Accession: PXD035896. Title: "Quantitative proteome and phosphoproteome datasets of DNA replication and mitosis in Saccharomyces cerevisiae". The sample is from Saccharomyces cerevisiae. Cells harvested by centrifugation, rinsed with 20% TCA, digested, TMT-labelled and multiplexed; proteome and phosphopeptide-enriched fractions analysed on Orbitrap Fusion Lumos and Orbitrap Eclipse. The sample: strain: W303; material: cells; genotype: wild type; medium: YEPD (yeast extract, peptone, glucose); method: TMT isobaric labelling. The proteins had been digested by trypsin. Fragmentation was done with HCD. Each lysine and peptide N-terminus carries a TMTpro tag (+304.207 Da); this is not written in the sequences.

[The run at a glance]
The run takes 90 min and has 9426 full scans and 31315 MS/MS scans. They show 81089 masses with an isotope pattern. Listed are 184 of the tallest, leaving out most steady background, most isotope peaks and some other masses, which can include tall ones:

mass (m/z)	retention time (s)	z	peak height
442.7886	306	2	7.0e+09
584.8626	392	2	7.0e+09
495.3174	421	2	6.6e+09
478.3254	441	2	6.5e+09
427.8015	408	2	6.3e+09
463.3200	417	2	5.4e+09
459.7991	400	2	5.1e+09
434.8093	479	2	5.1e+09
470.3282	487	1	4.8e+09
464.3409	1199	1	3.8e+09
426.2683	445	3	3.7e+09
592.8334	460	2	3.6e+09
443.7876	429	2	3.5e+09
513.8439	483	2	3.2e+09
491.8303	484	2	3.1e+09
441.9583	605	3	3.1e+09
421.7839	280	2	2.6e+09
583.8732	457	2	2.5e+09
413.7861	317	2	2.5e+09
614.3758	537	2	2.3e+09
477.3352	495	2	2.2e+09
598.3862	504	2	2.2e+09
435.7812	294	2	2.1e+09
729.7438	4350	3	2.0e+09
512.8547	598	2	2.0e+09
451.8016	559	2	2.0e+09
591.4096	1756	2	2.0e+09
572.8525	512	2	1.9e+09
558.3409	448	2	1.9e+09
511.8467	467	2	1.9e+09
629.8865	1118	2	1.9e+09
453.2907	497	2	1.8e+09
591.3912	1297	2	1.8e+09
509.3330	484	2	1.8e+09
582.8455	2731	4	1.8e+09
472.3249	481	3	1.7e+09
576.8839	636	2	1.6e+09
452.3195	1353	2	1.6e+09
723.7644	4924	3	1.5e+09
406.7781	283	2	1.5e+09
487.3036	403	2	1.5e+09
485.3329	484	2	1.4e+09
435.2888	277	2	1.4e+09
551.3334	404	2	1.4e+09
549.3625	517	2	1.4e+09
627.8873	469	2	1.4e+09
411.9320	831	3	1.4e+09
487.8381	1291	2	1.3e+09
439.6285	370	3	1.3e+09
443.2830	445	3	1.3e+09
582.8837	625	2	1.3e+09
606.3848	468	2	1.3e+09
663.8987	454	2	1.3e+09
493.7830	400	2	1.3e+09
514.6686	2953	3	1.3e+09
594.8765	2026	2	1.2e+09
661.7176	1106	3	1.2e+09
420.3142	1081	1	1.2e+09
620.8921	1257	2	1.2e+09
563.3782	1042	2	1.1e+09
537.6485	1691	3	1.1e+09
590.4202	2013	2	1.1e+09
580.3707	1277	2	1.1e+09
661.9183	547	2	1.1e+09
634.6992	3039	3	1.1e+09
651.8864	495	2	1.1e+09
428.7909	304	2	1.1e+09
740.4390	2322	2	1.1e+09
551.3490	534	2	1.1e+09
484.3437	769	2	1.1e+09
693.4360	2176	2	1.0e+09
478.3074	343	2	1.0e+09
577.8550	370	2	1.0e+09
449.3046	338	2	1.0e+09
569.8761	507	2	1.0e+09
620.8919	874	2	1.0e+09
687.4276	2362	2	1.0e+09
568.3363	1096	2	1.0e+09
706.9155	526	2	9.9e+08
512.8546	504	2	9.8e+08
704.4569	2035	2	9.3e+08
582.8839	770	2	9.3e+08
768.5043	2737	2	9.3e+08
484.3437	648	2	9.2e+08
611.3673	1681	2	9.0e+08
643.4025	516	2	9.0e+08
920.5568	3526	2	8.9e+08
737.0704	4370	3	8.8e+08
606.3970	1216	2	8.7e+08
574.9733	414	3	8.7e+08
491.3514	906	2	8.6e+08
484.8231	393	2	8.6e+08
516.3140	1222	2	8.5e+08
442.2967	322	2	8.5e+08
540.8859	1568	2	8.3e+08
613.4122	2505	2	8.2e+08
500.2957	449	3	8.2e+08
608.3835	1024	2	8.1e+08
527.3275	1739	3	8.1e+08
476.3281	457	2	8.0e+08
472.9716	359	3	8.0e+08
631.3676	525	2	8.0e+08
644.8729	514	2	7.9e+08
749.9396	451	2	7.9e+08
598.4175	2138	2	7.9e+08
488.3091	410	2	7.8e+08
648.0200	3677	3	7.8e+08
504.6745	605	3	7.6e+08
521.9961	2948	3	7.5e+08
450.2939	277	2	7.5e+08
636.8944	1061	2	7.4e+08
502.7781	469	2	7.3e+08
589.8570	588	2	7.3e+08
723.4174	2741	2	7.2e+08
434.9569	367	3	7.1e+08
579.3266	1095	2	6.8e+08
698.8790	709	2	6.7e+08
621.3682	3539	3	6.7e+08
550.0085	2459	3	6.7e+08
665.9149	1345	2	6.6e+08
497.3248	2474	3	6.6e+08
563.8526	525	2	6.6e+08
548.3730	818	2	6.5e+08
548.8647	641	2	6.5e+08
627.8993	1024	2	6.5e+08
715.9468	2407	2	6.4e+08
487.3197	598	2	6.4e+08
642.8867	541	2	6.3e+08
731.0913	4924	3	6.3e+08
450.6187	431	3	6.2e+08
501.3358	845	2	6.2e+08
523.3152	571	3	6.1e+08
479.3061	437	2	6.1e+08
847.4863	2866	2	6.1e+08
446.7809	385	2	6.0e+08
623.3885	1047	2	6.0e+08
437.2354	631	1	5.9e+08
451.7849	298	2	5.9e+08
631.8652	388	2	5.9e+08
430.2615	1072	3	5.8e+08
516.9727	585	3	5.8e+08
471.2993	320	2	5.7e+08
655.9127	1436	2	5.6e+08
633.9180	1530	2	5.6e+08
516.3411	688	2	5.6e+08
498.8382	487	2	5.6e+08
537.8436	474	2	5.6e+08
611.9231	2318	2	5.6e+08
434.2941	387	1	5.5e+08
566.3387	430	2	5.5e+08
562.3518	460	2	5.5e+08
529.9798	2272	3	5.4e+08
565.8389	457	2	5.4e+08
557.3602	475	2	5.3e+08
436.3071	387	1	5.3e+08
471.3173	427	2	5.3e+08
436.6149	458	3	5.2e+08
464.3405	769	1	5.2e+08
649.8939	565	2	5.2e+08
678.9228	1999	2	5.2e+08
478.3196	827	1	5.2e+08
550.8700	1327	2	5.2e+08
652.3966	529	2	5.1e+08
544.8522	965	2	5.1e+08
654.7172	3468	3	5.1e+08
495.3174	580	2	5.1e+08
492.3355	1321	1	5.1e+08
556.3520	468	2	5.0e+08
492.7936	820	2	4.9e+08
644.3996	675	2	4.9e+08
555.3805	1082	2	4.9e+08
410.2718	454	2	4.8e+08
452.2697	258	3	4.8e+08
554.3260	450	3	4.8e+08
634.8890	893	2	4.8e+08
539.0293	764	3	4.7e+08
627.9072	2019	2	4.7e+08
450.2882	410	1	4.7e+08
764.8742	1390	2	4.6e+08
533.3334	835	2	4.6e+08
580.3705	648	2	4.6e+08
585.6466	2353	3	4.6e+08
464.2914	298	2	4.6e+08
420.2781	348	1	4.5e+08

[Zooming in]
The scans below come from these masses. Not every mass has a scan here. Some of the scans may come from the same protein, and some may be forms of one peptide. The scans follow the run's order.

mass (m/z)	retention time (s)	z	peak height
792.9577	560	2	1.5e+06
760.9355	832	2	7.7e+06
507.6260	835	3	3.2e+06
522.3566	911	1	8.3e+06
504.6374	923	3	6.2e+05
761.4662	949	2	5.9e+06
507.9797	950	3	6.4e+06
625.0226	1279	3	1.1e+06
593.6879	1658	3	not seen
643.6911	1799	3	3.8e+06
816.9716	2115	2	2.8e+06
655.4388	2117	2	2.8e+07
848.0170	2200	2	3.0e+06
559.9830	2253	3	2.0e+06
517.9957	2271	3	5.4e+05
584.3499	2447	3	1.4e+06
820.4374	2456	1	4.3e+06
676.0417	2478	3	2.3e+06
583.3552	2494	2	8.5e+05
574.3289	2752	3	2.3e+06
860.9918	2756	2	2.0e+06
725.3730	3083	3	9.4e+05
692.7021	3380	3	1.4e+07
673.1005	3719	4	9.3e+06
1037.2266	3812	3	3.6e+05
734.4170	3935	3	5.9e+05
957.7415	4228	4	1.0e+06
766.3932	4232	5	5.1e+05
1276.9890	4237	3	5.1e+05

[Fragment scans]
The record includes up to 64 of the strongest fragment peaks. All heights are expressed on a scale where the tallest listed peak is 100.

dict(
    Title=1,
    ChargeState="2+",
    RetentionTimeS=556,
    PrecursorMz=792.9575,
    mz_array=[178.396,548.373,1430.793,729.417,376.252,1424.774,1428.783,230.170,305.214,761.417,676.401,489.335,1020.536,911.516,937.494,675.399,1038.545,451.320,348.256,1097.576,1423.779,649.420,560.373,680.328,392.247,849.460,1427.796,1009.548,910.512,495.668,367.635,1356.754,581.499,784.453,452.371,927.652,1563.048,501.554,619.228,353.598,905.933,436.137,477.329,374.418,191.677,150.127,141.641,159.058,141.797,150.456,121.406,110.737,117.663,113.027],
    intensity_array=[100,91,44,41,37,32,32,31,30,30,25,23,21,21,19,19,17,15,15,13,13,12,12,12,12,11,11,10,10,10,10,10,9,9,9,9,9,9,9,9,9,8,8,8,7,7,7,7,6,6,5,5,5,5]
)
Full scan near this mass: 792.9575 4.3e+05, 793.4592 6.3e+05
Ion assignments:
451.320: y1
548.373: y2
649.420: y3
910.512: y6
376.252: b1
489.335: b2
560.373: b3
675.399: b4
849.460: b6
348.256: a1
305.214: whole tag
Interpretation: ALADSSSTPK (0.99)
Source protein: 3,4-dihydroxy-2-butanone 4-phosphate synthase (RIB3, Q99258)

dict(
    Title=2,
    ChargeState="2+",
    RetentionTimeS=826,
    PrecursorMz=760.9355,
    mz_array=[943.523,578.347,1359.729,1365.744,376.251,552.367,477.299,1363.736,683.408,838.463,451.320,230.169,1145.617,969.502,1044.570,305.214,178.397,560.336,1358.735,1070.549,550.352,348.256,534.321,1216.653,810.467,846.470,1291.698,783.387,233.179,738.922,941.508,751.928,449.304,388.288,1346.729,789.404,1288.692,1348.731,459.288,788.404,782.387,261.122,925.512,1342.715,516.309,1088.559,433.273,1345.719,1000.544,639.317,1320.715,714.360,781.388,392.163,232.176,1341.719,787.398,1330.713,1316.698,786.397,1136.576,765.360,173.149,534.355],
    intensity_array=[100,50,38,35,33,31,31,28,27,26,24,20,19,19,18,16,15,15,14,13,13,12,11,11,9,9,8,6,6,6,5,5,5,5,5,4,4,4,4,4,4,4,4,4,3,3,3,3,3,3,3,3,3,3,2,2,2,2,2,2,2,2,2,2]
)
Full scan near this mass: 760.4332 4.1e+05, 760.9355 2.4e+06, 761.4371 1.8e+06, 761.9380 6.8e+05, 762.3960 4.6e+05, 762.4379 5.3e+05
Ion assignments:
451.320: y1
552.367: y2
683.408: y3
846.470: y4
943.523: y5
1044.570: y6
1145.617: y7
376.251: b1
477.299: b2
578.347: b3
838.463: b5
969.502: b6
1070.549: b7
534.355: y2-H2O
925.512: y5-H2O
459.288: b2-H2O
560.336: b3-H2O
348.256: a1
449.304: a2
550.352: a3
810.467: a5
941.508: a6
751.928: p-H2O²⁺
261.122: internal PY
392.163: internal PYM
305.214: whole tag
Interpretation: ATTPYMTK (0.99)
Source protein: DNA-directed RNA polymerases I, II, and III subunit RPABC2 (RPO26, P20435)

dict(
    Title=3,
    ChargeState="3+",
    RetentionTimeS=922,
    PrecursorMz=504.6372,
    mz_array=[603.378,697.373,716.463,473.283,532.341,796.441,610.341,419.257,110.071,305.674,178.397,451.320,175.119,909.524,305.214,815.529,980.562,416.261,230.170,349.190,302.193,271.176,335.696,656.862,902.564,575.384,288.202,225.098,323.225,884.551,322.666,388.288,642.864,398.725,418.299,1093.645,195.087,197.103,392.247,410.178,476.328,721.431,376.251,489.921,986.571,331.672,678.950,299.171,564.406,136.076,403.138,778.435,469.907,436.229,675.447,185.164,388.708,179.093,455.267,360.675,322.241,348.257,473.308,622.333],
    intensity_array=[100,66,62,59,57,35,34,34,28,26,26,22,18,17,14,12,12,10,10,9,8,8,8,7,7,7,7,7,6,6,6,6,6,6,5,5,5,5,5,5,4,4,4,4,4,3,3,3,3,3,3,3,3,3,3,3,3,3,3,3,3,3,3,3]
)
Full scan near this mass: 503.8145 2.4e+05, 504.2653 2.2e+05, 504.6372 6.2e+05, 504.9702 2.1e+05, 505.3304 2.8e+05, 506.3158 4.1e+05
Ion assignments:
175.119: y1
288.202: y2
416.261: y4
473.283: y5
610.341: y6
305.674: y6²⁺
697.373: y7
349.190: y7²⁺
796.441: y8
398.725: y8²⁺
909.524: y9
455.267: y9²⁺
980.562: y10
1093.645: y11
419.257: b1
532.341: b2
603.378: b3
716.463: b4
815.529: b5
902.564: b6
271.176: y2-NH3
778.435: y8-H2O
884.551: b6-H2O
575.384: a3
195.087: internal HG
197.103: internal SH-CO
225.098: internal SH
299.171: internal GGAI
110.071: Imm-H
305.214: whole tag
Interpretation: NLALVSHGGAIR (0.99)
Source protein: Broad-specificity phosphatase YOR283W (YOR283W, Q12040)

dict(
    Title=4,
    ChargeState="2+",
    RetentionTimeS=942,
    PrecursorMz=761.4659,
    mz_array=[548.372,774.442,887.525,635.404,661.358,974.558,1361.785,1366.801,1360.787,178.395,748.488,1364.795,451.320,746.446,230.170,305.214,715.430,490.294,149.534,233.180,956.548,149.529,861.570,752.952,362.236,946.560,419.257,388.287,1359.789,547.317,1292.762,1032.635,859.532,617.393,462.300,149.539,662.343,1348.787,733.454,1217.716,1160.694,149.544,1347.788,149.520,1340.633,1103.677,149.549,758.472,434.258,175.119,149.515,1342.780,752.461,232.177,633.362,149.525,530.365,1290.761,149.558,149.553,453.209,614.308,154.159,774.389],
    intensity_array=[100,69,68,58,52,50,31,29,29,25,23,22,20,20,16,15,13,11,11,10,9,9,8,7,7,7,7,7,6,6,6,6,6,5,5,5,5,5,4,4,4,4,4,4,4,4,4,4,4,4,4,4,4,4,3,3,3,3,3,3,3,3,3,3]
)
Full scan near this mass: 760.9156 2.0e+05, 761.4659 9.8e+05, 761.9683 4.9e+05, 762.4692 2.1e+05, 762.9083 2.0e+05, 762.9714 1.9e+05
Ion assignments:
451.320: y1
548.372: y2
635.404: y3
748.488: y4
861.570: y5
1032.635: y7
1103.677: y8
1160.694: y9
362.236: b1
419.257: b2
490.294: b3
547.317: b4
661.358: b5
774.442: b6
887.525: b7
974.558: b8
530.365: y2-H2O
617.393: y3-H2O
956.548: b8-H2O
462.300: a3
633.362: a5
746.446: a6
859.532: a7
946.560: a8
752.461: p-H2O²⁺
752.952: p-NH3²⁺
305.214: whole tag
Interpretation: GGAGNIISPK (0.99)
Source protein: Protein PAR32 (PAR32, Q12515)

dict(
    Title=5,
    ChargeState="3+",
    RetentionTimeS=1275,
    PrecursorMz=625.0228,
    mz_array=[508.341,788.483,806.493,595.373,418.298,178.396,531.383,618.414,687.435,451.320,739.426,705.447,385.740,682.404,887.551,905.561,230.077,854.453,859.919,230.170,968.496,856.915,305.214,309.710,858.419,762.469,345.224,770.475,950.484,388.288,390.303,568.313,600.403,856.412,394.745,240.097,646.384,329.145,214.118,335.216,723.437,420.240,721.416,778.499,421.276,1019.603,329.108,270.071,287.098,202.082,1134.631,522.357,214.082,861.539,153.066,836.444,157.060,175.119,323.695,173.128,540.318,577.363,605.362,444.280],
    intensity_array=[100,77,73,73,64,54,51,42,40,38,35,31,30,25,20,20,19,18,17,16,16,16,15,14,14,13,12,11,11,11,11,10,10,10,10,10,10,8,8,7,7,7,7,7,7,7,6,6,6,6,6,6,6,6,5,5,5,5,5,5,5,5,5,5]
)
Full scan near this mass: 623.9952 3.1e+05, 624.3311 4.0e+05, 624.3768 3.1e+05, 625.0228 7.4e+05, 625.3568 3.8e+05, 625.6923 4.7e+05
Ion assignments:
451.320: y1
508.341: y2
595.373: y3
682.404: y4
739.426: y5
854.453: y6
968.496: y7
418.298: b1
531.383: b2
618.414: b3
705.447: b4
806.493: b5
905.561: b6
1019.603: b7
1134.631: b8
577.363: y3-H2O
721.416: y5-H2O
836.444: y6-H2O
950.484: y7-H2O
600.403: b3-H2O
687.435: b4-H2O
788.483: b5-H2O
887.551: b6-H2O
390.303: a1
778.499: a5
202.082: internal ND-CO
214.118: internal VN
230.077: internal ND
287.098: internal NDG
329.145: internal VND
305.214: whole tag
Interpretation: ILSSTVNDGSSGK (0.99)
Source protein: Protein HIT1 (HIT1, P46973)

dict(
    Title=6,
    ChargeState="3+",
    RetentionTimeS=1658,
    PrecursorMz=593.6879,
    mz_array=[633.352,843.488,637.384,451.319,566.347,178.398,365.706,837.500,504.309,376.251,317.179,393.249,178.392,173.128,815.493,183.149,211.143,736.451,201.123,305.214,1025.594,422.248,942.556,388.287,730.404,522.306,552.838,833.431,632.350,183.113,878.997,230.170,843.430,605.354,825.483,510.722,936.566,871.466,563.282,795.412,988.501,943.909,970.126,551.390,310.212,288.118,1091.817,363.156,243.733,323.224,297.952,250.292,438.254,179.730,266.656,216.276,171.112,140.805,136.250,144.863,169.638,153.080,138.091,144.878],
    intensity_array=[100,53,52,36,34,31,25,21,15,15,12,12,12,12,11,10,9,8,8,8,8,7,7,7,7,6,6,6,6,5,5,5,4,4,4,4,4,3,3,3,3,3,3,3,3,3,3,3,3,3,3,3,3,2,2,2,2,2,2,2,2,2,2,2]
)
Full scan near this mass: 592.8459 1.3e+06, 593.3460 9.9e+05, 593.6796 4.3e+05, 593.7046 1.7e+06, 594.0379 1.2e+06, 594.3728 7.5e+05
Ion assignments:
451.319: y1
566.347: y2
637.384: y3
736.451: y4
837.500: y5
936.566: y6
376.251: b1
504.309: b2
633.352: b3
730.404: b4
843.488: b5
942.556: b6
825.483: b5-H2O
1025.594: b7-H2O
605.354: a3
815.493: a5
171.112: internal VA
173.128: internal VT-CO
183.113: internal VT-H2O
183.149: internal PL-CO
201.123: internal VT
211.143: internal PL
310.212: internal PLV
305.214: whole tag
Interpretation: AQEPLVTVADK (0.99)
Source protein: Pre-mRNA-splicing factor CWC26 (BUD13, P46947)

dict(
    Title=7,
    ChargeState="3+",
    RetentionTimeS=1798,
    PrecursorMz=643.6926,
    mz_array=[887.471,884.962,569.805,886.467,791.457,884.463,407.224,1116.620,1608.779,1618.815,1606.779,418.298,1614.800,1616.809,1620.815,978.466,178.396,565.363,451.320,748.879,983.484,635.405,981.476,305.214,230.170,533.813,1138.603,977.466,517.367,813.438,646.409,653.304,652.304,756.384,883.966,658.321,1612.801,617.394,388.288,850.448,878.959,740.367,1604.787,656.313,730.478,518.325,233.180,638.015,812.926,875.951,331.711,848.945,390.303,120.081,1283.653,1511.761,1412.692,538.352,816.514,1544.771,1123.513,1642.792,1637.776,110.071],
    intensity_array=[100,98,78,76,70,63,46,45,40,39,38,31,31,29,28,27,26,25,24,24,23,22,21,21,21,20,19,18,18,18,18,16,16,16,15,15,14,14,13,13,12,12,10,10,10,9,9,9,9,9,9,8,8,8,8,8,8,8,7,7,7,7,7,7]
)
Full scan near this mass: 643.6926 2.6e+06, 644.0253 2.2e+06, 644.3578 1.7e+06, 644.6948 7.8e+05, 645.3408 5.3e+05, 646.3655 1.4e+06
Ion assignments: none made
Interpretation: unknown

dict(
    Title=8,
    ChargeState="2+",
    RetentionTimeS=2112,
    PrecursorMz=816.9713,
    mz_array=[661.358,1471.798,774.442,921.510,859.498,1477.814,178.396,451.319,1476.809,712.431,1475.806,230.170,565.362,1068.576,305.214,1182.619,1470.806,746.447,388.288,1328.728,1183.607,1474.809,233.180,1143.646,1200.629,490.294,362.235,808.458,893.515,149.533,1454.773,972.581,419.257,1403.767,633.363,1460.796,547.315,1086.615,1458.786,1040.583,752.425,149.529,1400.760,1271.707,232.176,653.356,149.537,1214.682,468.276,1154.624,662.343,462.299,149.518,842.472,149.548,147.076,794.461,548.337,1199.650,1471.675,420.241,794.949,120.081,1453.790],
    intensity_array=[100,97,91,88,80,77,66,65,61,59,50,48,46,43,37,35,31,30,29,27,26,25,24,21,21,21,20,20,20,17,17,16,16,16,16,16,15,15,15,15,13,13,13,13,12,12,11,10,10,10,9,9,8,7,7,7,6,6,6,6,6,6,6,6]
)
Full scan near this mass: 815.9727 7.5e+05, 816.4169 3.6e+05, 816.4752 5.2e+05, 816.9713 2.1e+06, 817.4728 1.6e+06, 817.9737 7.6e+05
Ion assignments:
451.319: y1
565.362: y2
712.431: y3
859.498: y4
972.581: y5
1086.615: y6
1143.646: y7
1214.682: y8
1271.707: y9
362.235: b1
419.257: b2
490.294: b3
547.315: b4
661.358: b5
774.442: b6
921.510: b7
1068.576: b8
1182.619: b9
548.337: y2-NH3
842.472: y4-NH3
462.299: a3
633.363: a5
746.447: a6
893.515: a7
1040.583: a8
1154.624: a9
808.458: p-NH3²⁺
120.081: Imm-F
305.214: whole tag
Interpretation: GGAGNIFFNK (0.99)
Source protein: Protein PAR32 (PAR32, Q12515)

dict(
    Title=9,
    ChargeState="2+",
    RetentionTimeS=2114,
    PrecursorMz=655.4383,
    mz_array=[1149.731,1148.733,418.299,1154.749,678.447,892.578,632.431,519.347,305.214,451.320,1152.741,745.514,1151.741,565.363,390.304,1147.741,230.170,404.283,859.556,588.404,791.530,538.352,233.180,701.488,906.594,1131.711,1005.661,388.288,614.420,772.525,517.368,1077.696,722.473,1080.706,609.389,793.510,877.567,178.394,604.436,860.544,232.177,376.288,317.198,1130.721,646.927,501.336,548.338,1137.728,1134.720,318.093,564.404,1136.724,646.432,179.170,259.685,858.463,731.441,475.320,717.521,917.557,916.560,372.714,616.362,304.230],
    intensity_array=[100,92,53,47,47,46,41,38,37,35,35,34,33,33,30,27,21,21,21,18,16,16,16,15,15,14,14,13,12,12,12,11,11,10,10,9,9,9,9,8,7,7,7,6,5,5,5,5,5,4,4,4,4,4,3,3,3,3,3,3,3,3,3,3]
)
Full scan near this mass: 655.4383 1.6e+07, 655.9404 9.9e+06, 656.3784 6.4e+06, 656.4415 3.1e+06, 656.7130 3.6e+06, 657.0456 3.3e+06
Ion assignments:
451.320: y1
538.352: y2
609.389: y3
722.473: y4
793.510: y5
906.594: y6
404.283: b1
517.368: b2
588.404: b3
701.488: b4
772.525: b5
859.556: b6
376.288: a1
646.432: p-H2O²⁺
646.927: p-NH3²⁺
305.214: whole tag
Interpretation: VLALASK (0.98)
Source protein: Endoplasmic reticulum transmembrane helix translocase (SPF1, P39986)

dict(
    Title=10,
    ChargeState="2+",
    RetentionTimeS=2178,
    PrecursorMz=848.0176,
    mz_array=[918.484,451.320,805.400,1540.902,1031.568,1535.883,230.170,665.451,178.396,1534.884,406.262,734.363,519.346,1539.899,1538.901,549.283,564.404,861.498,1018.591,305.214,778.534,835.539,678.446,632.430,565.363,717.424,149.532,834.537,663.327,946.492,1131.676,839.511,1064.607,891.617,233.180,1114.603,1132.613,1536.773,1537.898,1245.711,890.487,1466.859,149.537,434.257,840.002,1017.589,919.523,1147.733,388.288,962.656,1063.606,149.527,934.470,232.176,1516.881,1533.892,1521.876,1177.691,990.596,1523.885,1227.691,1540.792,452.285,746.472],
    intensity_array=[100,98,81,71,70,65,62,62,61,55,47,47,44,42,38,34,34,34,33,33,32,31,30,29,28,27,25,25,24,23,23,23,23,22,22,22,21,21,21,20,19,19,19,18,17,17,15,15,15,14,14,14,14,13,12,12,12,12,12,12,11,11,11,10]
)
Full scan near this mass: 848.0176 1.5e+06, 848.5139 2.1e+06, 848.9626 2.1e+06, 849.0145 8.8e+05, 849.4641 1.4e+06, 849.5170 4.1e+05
Ion assignments:
451.320: y1
565.363: y2
678.446: y3
834.537: y5
1063.606: y7
406.262: b1
519.346: b2
632.430: b3
746.472: b4
861.498: b5
1017.589: b7
1227.691: b9-NH3
839.511: p-NH3²⁺
305.214: whole tag
Interpretation: TLINDGVLNK (0.99)
Source protein: Transcriptional activator/repressor MOT3 (MOT3, P54785)

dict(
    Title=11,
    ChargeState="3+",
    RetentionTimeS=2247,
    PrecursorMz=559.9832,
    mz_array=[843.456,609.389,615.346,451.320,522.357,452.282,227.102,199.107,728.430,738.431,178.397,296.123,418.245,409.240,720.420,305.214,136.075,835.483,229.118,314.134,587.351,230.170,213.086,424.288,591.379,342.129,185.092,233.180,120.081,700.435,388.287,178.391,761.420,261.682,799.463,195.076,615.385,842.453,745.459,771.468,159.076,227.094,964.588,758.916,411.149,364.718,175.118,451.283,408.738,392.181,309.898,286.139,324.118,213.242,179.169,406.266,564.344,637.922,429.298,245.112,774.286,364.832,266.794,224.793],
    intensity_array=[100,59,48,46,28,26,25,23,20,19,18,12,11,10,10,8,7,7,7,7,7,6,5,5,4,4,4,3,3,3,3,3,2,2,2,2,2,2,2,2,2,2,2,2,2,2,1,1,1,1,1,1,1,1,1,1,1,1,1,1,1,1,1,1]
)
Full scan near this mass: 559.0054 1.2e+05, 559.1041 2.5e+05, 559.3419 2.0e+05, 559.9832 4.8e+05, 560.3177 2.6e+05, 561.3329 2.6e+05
Ion assignments:
451.320: y1
522.357: y2
261.682: y2²⁺
609.389: y3
738.431: y4
835.483: y5
418.245: y5²⁺
452.282: b1
615.346: b2
728.430: b3
843.456: b4
591.379: y3-H2O
720.420: y4-H2O
409.240: y5-H2O²⁺
424.288: a1
587.351: a2
700.435: a3
159.076: internal SA
185.092: internal DP-CO
199.107: internal PE-CO
213.086: internal DP
227.102: internal PE
229.118: internal LD
296.123: internal PES-H2O
314.134: internal PES
324.118: internal DPE-H2O
342.129: internal DPE
392.181: internal YLD
120.081: Imm-F
136.075: Imm-Y
305.214: whole tag
Interpretation: FYLDPESAK (0.99)
Source protein: Phosphoglycerate mutase 2 (GPM2, Q12008) (or a close relative)

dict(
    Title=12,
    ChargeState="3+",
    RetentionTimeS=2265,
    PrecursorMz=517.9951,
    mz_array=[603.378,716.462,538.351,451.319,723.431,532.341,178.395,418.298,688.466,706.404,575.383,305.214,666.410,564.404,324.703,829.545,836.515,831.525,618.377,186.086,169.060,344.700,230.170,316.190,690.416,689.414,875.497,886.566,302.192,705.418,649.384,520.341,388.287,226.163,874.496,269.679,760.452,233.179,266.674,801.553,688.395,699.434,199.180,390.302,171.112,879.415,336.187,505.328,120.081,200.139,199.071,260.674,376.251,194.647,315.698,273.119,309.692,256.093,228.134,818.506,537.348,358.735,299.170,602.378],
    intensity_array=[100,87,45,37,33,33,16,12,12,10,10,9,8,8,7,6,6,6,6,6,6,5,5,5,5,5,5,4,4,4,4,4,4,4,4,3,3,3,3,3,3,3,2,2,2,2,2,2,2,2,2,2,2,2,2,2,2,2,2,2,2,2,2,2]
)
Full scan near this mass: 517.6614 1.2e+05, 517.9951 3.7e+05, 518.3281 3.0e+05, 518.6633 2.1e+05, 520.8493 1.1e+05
Ion assignments:
451.319: y1
226.163: y1²⁺
538.351: y2
269.679: y2²⁺
666.410: y3
723.431: y4
836.515: y5
418.298: b1
532.341: b2
603.378: b3
716.462: b4
829.545: b5
886.566: b6
520.341: y2-H2O
260.674: y2-H2O²⁺
649.384: y3-NH3
324.703: y3-H2O²⁺
705.418: y4-H2O
706.404: y4-NH3
818.506: y5-H2O
699.434: b4-NH3
390.302: a1
575.383: a3
688.466: a4
801.553: a5
171.112: internal IG
186.086: internal NA
273.119: internal GQS
299.170: internal NAL
305.214: whole tag
Interpretation: LNALIGQSK (0.99)
Source protein: Bud site selection protein 22 (BUD22, Q04347)

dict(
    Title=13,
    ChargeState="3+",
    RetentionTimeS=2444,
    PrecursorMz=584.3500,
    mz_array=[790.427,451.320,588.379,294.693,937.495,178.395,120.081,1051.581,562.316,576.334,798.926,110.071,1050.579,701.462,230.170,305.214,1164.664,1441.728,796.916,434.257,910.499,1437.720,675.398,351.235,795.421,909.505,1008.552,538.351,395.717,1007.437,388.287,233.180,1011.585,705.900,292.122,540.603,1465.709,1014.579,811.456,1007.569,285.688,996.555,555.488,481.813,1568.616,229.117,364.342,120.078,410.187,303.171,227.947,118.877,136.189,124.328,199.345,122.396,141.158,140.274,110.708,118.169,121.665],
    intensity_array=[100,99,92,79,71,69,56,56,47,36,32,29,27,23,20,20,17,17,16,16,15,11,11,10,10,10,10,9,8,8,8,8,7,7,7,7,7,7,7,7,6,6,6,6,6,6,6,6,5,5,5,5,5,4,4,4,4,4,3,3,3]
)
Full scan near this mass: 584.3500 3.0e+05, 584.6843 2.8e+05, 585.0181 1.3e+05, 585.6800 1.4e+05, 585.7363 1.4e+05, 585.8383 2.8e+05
Ion assignments:
451.320: y1
588.379: y2
294.693: y2²⁺
701.462: y3
351.235: y3²⁺
434.257: b1
562.316: b2
675.398: b3
790.427: b4
937.495: b5
1050.579: b6
909.505: a5
229.117: internal ID
110.071: Imm-H
120.081: Imm-F
305.214: whole tag
Interpretation: EQIDFLIHK (0.99)
Source protein: Protein RCR2 (RCR2, Q03446)

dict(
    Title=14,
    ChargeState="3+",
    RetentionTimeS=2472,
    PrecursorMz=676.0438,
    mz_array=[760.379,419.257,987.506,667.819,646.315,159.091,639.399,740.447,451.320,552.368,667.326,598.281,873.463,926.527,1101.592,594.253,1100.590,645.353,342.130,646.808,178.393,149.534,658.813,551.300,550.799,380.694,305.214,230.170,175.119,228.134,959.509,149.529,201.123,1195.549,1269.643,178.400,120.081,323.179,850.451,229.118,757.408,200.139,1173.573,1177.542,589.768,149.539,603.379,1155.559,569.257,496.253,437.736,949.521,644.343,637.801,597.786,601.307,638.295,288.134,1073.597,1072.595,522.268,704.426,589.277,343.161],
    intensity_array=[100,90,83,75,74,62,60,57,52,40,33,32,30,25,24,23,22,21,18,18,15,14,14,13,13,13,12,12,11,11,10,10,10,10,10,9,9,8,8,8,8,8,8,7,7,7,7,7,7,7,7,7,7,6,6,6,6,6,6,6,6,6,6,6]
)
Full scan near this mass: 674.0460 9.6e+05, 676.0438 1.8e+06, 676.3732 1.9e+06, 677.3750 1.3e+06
Ion assignments:
451.320: y1
552.368: y2
639.399: y3
740.447: y4
926.527: y5
419.257: b1
645.353: b3
760.379: b4
873.463: b5
987.506: b6
1100.590: b7
1269.643: b8-NH3
959.509: a6
1072.595: a7
200.139: internal LN-CO
201.123: internal DL-CO
228.134: internal LN
229.118: internal DL
288.134: internal WT
342.130: internal PED
343.161: internal DLN
569.257: internal PEDLN
159.091: Imm-W
305.214: whole tag
1073.597: a7 M+1
1101.592: b7 M+1
Interpretation: NPEDLNIWTSTK (0.99)
Source protein: Ceramide-binding protein SVF1 (SVF1, Q05515)

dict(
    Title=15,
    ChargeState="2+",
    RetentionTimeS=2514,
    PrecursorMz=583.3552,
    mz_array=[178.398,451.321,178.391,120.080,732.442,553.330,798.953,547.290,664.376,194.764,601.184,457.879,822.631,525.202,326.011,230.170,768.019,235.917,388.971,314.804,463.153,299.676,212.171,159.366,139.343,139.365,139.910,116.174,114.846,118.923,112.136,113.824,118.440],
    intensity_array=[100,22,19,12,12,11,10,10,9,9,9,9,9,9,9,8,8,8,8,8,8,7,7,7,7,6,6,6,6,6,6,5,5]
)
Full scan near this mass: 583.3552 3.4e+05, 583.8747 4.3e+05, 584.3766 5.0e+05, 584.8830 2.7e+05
Ion assignments: none made
Interpretation: no reliable match

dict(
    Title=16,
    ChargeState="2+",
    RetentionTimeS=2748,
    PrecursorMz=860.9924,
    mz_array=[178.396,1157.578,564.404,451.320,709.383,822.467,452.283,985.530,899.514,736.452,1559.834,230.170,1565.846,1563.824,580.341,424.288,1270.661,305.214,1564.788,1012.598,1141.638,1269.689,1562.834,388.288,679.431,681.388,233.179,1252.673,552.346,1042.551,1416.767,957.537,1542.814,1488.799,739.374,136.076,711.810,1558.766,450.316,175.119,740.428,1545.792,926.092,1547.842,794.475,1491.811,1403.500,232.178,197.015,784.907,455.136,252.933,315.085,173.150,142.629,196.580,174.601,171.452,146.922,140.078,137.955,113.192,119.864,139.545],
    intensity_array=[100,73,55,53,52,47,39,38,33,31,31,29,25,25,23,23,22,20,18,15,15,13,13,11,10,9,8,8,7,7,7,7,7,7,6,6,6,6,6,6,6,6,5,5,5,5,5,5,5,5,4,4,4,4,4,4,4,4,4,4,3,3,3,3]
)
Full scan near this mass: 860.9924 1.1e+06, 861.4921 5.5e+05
Ion assignments:
451.320: y1
564.404: y2
679.431: y3
736.452: y4
899.514: y5
1012.598: y6
1141.638: y7
1269.689: y8
452.283: b1
580.341: b2
709.383: b3
822.467: b4
985.530: b5
1042.551: b6
1157.578: b7
1270.661: b8
424.288: a1
552.346: a2
681.388: a3
794.475: a4
957.537: a5
136.076: Imm-Y
305.214: whole tag
Interpretation: FQELYGDIK (0.99)
Source protein: tRNA acetyltransferase TAN1 (TAN1, P53072)

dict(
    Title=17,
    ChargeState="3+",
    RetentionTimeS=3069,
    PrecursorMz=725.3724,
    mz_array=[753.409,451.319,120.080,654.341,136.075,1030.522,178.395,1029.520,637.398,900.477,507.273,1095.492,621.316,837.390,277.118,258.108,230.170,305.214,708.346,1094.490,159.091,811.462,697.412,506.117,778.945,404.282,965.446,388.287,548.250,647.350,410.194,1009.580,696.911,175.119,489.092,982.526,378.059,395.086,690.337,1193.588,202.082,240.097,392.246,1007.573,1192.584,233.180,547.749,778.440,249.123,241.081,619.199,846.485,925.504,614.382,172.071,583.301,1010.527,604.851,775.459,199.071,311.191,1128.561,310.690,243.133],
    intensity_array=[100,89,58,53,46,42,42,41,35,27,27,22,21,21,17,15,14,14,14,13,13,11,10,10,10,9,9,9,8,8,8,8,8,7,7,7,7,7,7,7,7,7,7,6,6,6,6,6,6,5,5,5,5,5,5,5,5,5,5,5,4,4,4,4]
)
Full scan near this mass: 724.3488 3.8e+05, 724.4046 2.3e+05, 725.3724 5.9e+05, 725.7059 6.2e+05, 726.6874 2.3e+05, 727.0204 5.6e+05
Ion assignments:
451.319: y1
637.398: y2
811.462: y4
925.504: y5
982.526: y6
392.246: b1
507.273: b2
654.341: b3
753.409: b4
900.477: b5
1029.520: b6
1192.584: b7
310.690: y2-NH3²⁺
1128.561: y7-NH3
172.071: internal GN
202.082: internal NS
249.123: internal FE-CO
277.118: internal FE
120.080: Imm-F
136.075: Imm-Y
159.091: Imm-W
305.214: whole tag
1030.522: b6 M+1
1193.588: b7 M+1
Interpretation: SDFVFEYGNSSWK (0.99)
Source protein: Protein DSS4 (DSS4, P32601)

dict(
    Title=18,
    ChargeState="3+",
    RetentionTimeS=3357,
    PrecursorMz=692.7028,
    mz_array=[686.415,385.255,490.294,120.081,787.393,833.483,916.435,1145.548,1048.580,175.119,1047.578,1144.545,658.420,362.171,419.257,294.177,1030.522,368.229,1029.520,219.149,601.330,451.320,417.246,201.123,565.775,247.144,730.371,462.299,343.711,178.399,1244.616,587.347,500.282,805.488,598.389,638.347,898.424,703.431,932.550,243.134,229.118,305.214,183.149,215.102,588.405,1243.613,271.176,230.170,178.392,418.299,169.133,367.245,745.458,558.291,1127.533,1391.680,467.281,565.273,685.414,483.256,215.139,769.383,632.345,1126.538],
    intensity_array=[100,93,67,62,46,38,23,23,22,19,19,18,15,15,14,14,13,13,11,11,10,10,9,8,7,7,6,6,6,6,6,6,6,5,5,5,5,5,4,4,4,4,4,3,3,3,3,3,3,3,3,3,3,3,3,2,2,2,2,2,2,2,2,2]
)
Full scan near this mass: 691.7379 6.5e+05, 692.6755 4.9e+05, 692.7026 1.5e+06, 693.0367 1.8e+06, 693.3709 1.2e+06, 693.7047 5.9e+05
Ion assignments:
175.119: y1
385.255: y3
500.282: y4
601.330: y5
730.371: y6
787.393: y7
916.435: y8
1029.520: y9
1144.545: y10
1243.613: y11
419.257: b1
490.294: b2
587.347: b3
686.415: b4
833.483: b5
932.550: b6
1047.578: b7
271.176: y2-NH3
367.245: y3-H2O
368.229: y3-NH3
483.256: y4-NH3
769.383: y7-H2O
898.424: y8-H2O
1126.538: y10-H2O
462.299: a2
658.420: a4
805.488: a5
201.123: internal DL-CO
215.102: internal VD
215.139: internal LE-CO
219.149: internal VF-CO
229.118: internal DL
243.134: internal LE
247.144: internal VF
362.171: internal FVD
558.291: internal PVFVD
120.081: Imm-F
305.214: whole tag
1030.522: y9 M+1
1048.580: b7 M+1
1127.533: y10-H2O M+1
1145.548: y10 M+1
Interpretation: NAPVFVDLEGETDPLR (0.99)
Source protein: DNA-directed RNA polymerases I, II, and III subunit RPABC2 (RPO26, P20435)

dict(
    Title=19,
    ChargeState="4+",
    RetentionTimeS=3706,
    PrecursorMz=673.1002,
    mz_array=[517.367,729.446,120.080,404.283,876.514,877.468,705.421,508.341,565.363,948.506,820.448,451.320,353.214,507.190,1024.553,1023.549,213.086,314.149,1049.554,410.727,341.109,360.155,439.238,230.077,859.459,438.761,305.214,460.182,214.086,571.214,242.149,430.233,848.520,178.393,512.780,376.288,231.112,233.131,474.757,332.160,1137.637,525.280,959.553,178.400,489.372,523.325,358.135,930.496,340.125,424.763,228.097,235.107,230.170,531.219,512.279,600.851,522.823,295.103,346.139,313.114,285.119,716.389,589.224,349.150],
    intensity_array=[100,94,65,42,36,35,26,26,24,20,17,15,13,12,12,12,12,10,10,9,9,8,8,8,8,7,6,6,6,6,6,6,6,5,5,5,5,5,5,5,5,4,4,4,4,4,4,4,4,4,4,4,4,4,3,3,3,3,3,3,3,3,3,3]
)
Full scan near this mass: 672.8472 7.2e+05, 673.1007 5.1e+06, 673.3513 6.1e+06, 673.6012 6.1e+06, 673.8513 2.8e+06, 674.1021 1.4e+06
Ion assignments: none made
Interpretation: none found

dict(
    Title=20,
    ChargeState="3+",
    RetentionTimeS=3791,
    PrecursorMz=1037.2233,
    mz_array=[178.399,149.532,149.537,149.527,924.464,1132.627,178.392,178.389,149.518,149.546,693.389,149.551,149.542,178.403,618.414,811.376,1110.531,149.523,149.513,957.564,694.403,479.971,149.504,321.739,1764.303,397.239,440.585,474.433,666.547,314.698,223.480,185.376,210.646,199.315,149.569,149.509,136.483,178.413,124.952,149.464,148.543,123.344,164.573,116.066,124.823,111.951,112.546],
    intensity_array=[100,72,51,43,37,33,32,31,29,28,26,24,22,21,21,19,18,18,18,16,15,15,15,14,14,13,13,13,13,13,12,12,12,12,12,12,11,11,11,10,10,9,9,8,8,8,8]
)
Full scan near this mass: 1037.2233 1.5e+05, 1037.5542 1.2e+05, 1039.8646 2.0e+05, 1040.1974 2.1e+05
Ion assignments: none made
Interpretation: unassigned

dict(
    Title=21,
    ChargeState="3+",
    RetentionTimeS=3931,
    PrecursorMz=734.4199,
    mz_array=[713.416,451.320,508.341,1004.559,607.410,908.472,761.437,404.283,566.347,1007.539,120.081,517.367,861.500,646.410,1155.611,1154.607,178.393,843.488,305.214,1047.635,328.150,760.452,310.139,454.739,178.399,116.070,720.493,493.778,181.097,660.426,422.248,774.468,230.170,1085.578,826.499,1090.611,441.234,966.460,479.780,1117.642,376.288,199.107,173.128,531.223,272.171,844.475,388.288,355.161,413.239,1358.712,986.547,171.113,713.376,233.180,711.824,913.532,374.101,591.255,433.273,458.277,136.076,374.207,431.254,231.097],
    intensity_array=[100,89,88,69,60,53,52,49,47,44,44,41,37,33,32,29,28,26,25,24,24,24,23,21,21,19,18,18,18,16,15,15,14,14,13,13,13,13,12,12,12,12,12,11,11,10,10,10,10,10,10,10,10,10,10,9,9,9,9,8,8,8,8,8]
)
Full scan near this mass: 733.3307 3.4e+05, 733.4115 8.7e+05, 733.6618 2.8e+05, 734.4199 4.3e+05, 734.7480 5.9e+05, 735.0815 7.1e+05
Ion assignments:
451.320: y1
508.341: y2
607.410: y3
720.493: y4
1047.635: y7
404.283: b1
517.367: b2
646.410: b3
761.437: b4
908.472: b5
1007.539: b6
1154.607: b7
844.475: b5-CH4SO
1090.611: b7-CH4SO
376.288: a1
171.113: internal PT-CO
181.097: internal PT-H2O
199.107: internal PT
231.097: internal TE
310.139: internal PTE-H2O
328.150: internal PTE
441.234: internal PTEI
120.081: Imm-F
305.214: whole tag
1155.611: b7 M+1
Interpretation: VLEDM[Oxidation]VFPTEIVGK (0.99)
Source protein: Small ribosomal subunit protein eS7B (RPS7B, P48164)

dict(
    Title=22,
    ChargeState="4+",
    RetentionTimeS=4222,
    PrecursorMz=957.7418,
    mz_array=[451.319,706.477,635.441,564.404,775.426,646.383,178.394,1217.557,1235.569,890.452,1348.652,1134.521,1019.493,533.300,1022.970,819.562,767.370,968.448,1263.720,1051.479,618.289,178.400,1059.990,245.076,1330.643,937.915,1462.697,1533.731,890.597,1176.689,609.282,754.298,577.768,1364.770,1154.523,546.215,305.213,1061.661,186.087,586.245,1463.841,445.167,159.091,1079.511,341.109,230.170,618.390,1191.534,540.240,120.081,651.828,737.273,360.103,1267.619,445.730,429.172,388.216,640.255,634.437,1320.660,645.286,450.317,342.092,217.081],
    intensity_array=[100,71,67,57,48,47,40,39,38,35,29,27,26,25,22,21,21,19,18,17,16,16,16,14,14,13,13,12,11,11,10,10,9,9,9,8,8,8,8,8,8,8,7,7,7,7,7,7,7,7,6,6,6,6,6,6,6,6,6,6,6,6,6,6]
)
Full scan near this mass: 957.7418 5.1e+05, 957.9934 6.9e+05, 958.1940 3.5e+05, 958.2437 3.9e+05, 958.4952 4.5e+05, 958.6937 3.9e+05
Ion assignments:
451.319: y1
564.404: y2
635.441: y3
706.477: y4
819.562: y5
890.597: y6
1061.661: y8
1176.689: y9
1263.720: y10
1364.770: y11
1463.841: y12
533.300: b3
646.383: b4
775.426: b5
890.452: b6
1019.493: b7
1134.521: b8
1235.569: b9
1348.652: b10
1462.697: b11
1533.731: b12
1217.557: b9-H2O
1330.643: b10-H2O
618.390: a4
1320.660: a10
186.087: internal NA
217.081: internal DT
245.076: internal ED
342.092: internal DED-H2O
360.103: internal DED
429.172: internal NANE
120.081: Imm-F
305.213: whole tag
Interpretation: GGNIEDEDTINANEDNLFVVTSN[Deamidated]GNALAAIK (0.98)
Source protein: Protein PAR32 (PAR32, Q12515)

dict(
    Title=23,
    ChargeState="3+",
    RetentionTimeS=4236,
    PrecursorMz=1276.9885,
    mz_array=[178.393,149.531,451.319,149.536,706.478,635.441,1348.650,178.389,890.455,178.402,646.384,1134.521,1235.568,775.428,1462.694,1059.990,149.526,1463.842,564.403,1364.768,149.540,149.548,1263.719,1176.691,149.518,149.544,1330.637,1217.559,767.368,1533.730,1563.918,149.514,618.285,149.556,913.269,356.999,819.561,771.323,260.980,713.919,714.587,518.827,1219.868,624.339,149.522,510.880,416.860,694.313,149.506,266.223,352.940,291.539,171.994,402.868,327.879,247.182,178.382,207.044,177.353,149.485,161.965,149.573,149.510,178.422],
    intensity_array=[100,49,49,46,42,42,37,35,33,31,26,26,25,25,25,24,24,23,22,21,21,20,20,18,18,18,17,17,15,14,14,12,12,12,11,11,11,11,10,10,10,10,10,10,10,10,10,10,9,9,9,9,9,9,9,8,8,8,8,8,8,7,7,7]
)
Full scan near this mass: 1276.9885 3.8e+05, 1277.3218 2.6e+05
Ion assignments:
451.319: y1
564.403: y2
635.441: y3
706.478: y4
819.561: y5
1176.691: y9
1263.719: y10
1364.768: y11
1463.842: y12
646.384: b4
775.428: b5
890.455: b6
1134.521: b8
1235.568: b9
1348.650: b10
1462.694: b11
1533.730: b12
1217.559: b9-H2O
1330.637: b10-H2O
Interpretation: GGNIEDEDTINANEDNLFVVTSN[Deamidated]GNALAAIK picked at isotope +1 (0.75); else GGNIEDEDTINANEDNLFVVTSNGN[Deamidated]ALAAIK picked at isotope +1 (0.10)
Source protein: Protein PAR32 (PAR32, Q12515)

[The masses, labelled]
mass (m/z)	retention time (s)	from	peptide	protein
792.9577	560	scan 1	ALADSSSTPK	RIB3
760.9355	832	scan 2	ATTPYMTK	RPO26
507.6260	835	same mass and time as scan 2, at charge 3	ATTPYMTK	RPO26
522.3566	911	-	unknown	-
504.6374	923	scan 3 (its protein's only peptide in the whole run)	NLALVSHGGAIR	YOR283W (rests on one peptide)
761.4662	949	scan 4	GGAGNIISPK	PAR32
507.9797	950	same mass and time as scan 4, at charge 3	GGAGNIISPK	PAR32
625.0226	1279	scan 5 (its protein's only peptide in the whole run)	ILSSTVNDGSSGK	HIT1 (rests on one peptide)
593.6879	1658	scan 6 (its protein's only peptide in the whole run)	AQEPLVTVADK	BUD13 (rests on one peptide)
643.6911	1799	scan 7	unknown	-
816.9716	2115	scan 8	GGAGNIFFNK	PAR32
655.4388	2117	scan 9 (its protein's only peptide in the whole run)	VLALASK	SPF1 (rests on one peptide)
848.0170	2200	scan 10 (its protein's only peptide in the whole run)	TLINDGVLNK	MOT3 (rests on one peptide)
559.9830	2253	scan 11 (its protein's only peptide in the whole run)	FYLDPESAK	GPM2 (or a close relative) (rests on one peptide)
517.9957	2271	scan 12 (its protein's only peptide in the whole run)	LNALIGQSK	BUD22 (rests on one peptide)
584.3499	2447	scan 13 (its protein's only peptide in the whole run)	EQIDFLIHK	RCR2 (rests on one peptide)
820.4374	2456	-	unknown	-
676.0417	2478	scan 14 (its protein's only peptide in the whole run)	NPEDLNIWTSTK	SVF1 (rests on one peptide)
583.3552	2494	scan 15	unknown	-
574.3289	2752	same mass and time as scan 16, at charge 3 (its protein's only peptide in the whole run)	FQELYGDIK	TAN1 (rests on one peptide)
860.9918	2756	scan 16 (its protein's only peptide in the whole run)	FQELYGDIK	TAN1 (rests on one peptide)
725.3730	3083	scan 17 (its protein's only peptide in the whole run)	SDFVFEYGNSSWK	DSS4 (rests on one peptide)
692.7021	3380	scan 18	NAPVFVDLEGETDPLR	RPO26
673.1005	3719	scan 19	unknown	-
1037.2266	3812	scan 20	unknown	-
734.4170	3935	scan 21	VLEDM[Oxidation]VFPTEIVGK	RPS7B
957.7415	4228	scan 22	GGNIEDEDTINANEDNLFVVTSN[Deamidated]GNALAAIK	PAR32
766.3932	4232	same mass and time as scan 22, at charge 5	GGNIEDEDTINANEDNLFVVTSN[Deamidated]GNALAAIK	PAR32
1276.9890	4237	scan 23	GGNIEDEDTINANEDNLFVVTSN[Deamidated]GNALAAIK picked at isotope +1 (uncertain)	PAR32

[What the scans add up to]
- Scans 2 and 18: 2 peptides of DNA-directed RNA polymerases I, II, and III subunit RPABC2 (RPO26, P20435). These scans cover residues 80-87 and 104-119 of its 155 residues.
- Scans 4, 8, 22 and 23: 3 peptides of Protein PAR32 (PAR32, Q12515). These scans cover residues 160-169, 185-215 and 239-248 of its 295 residues.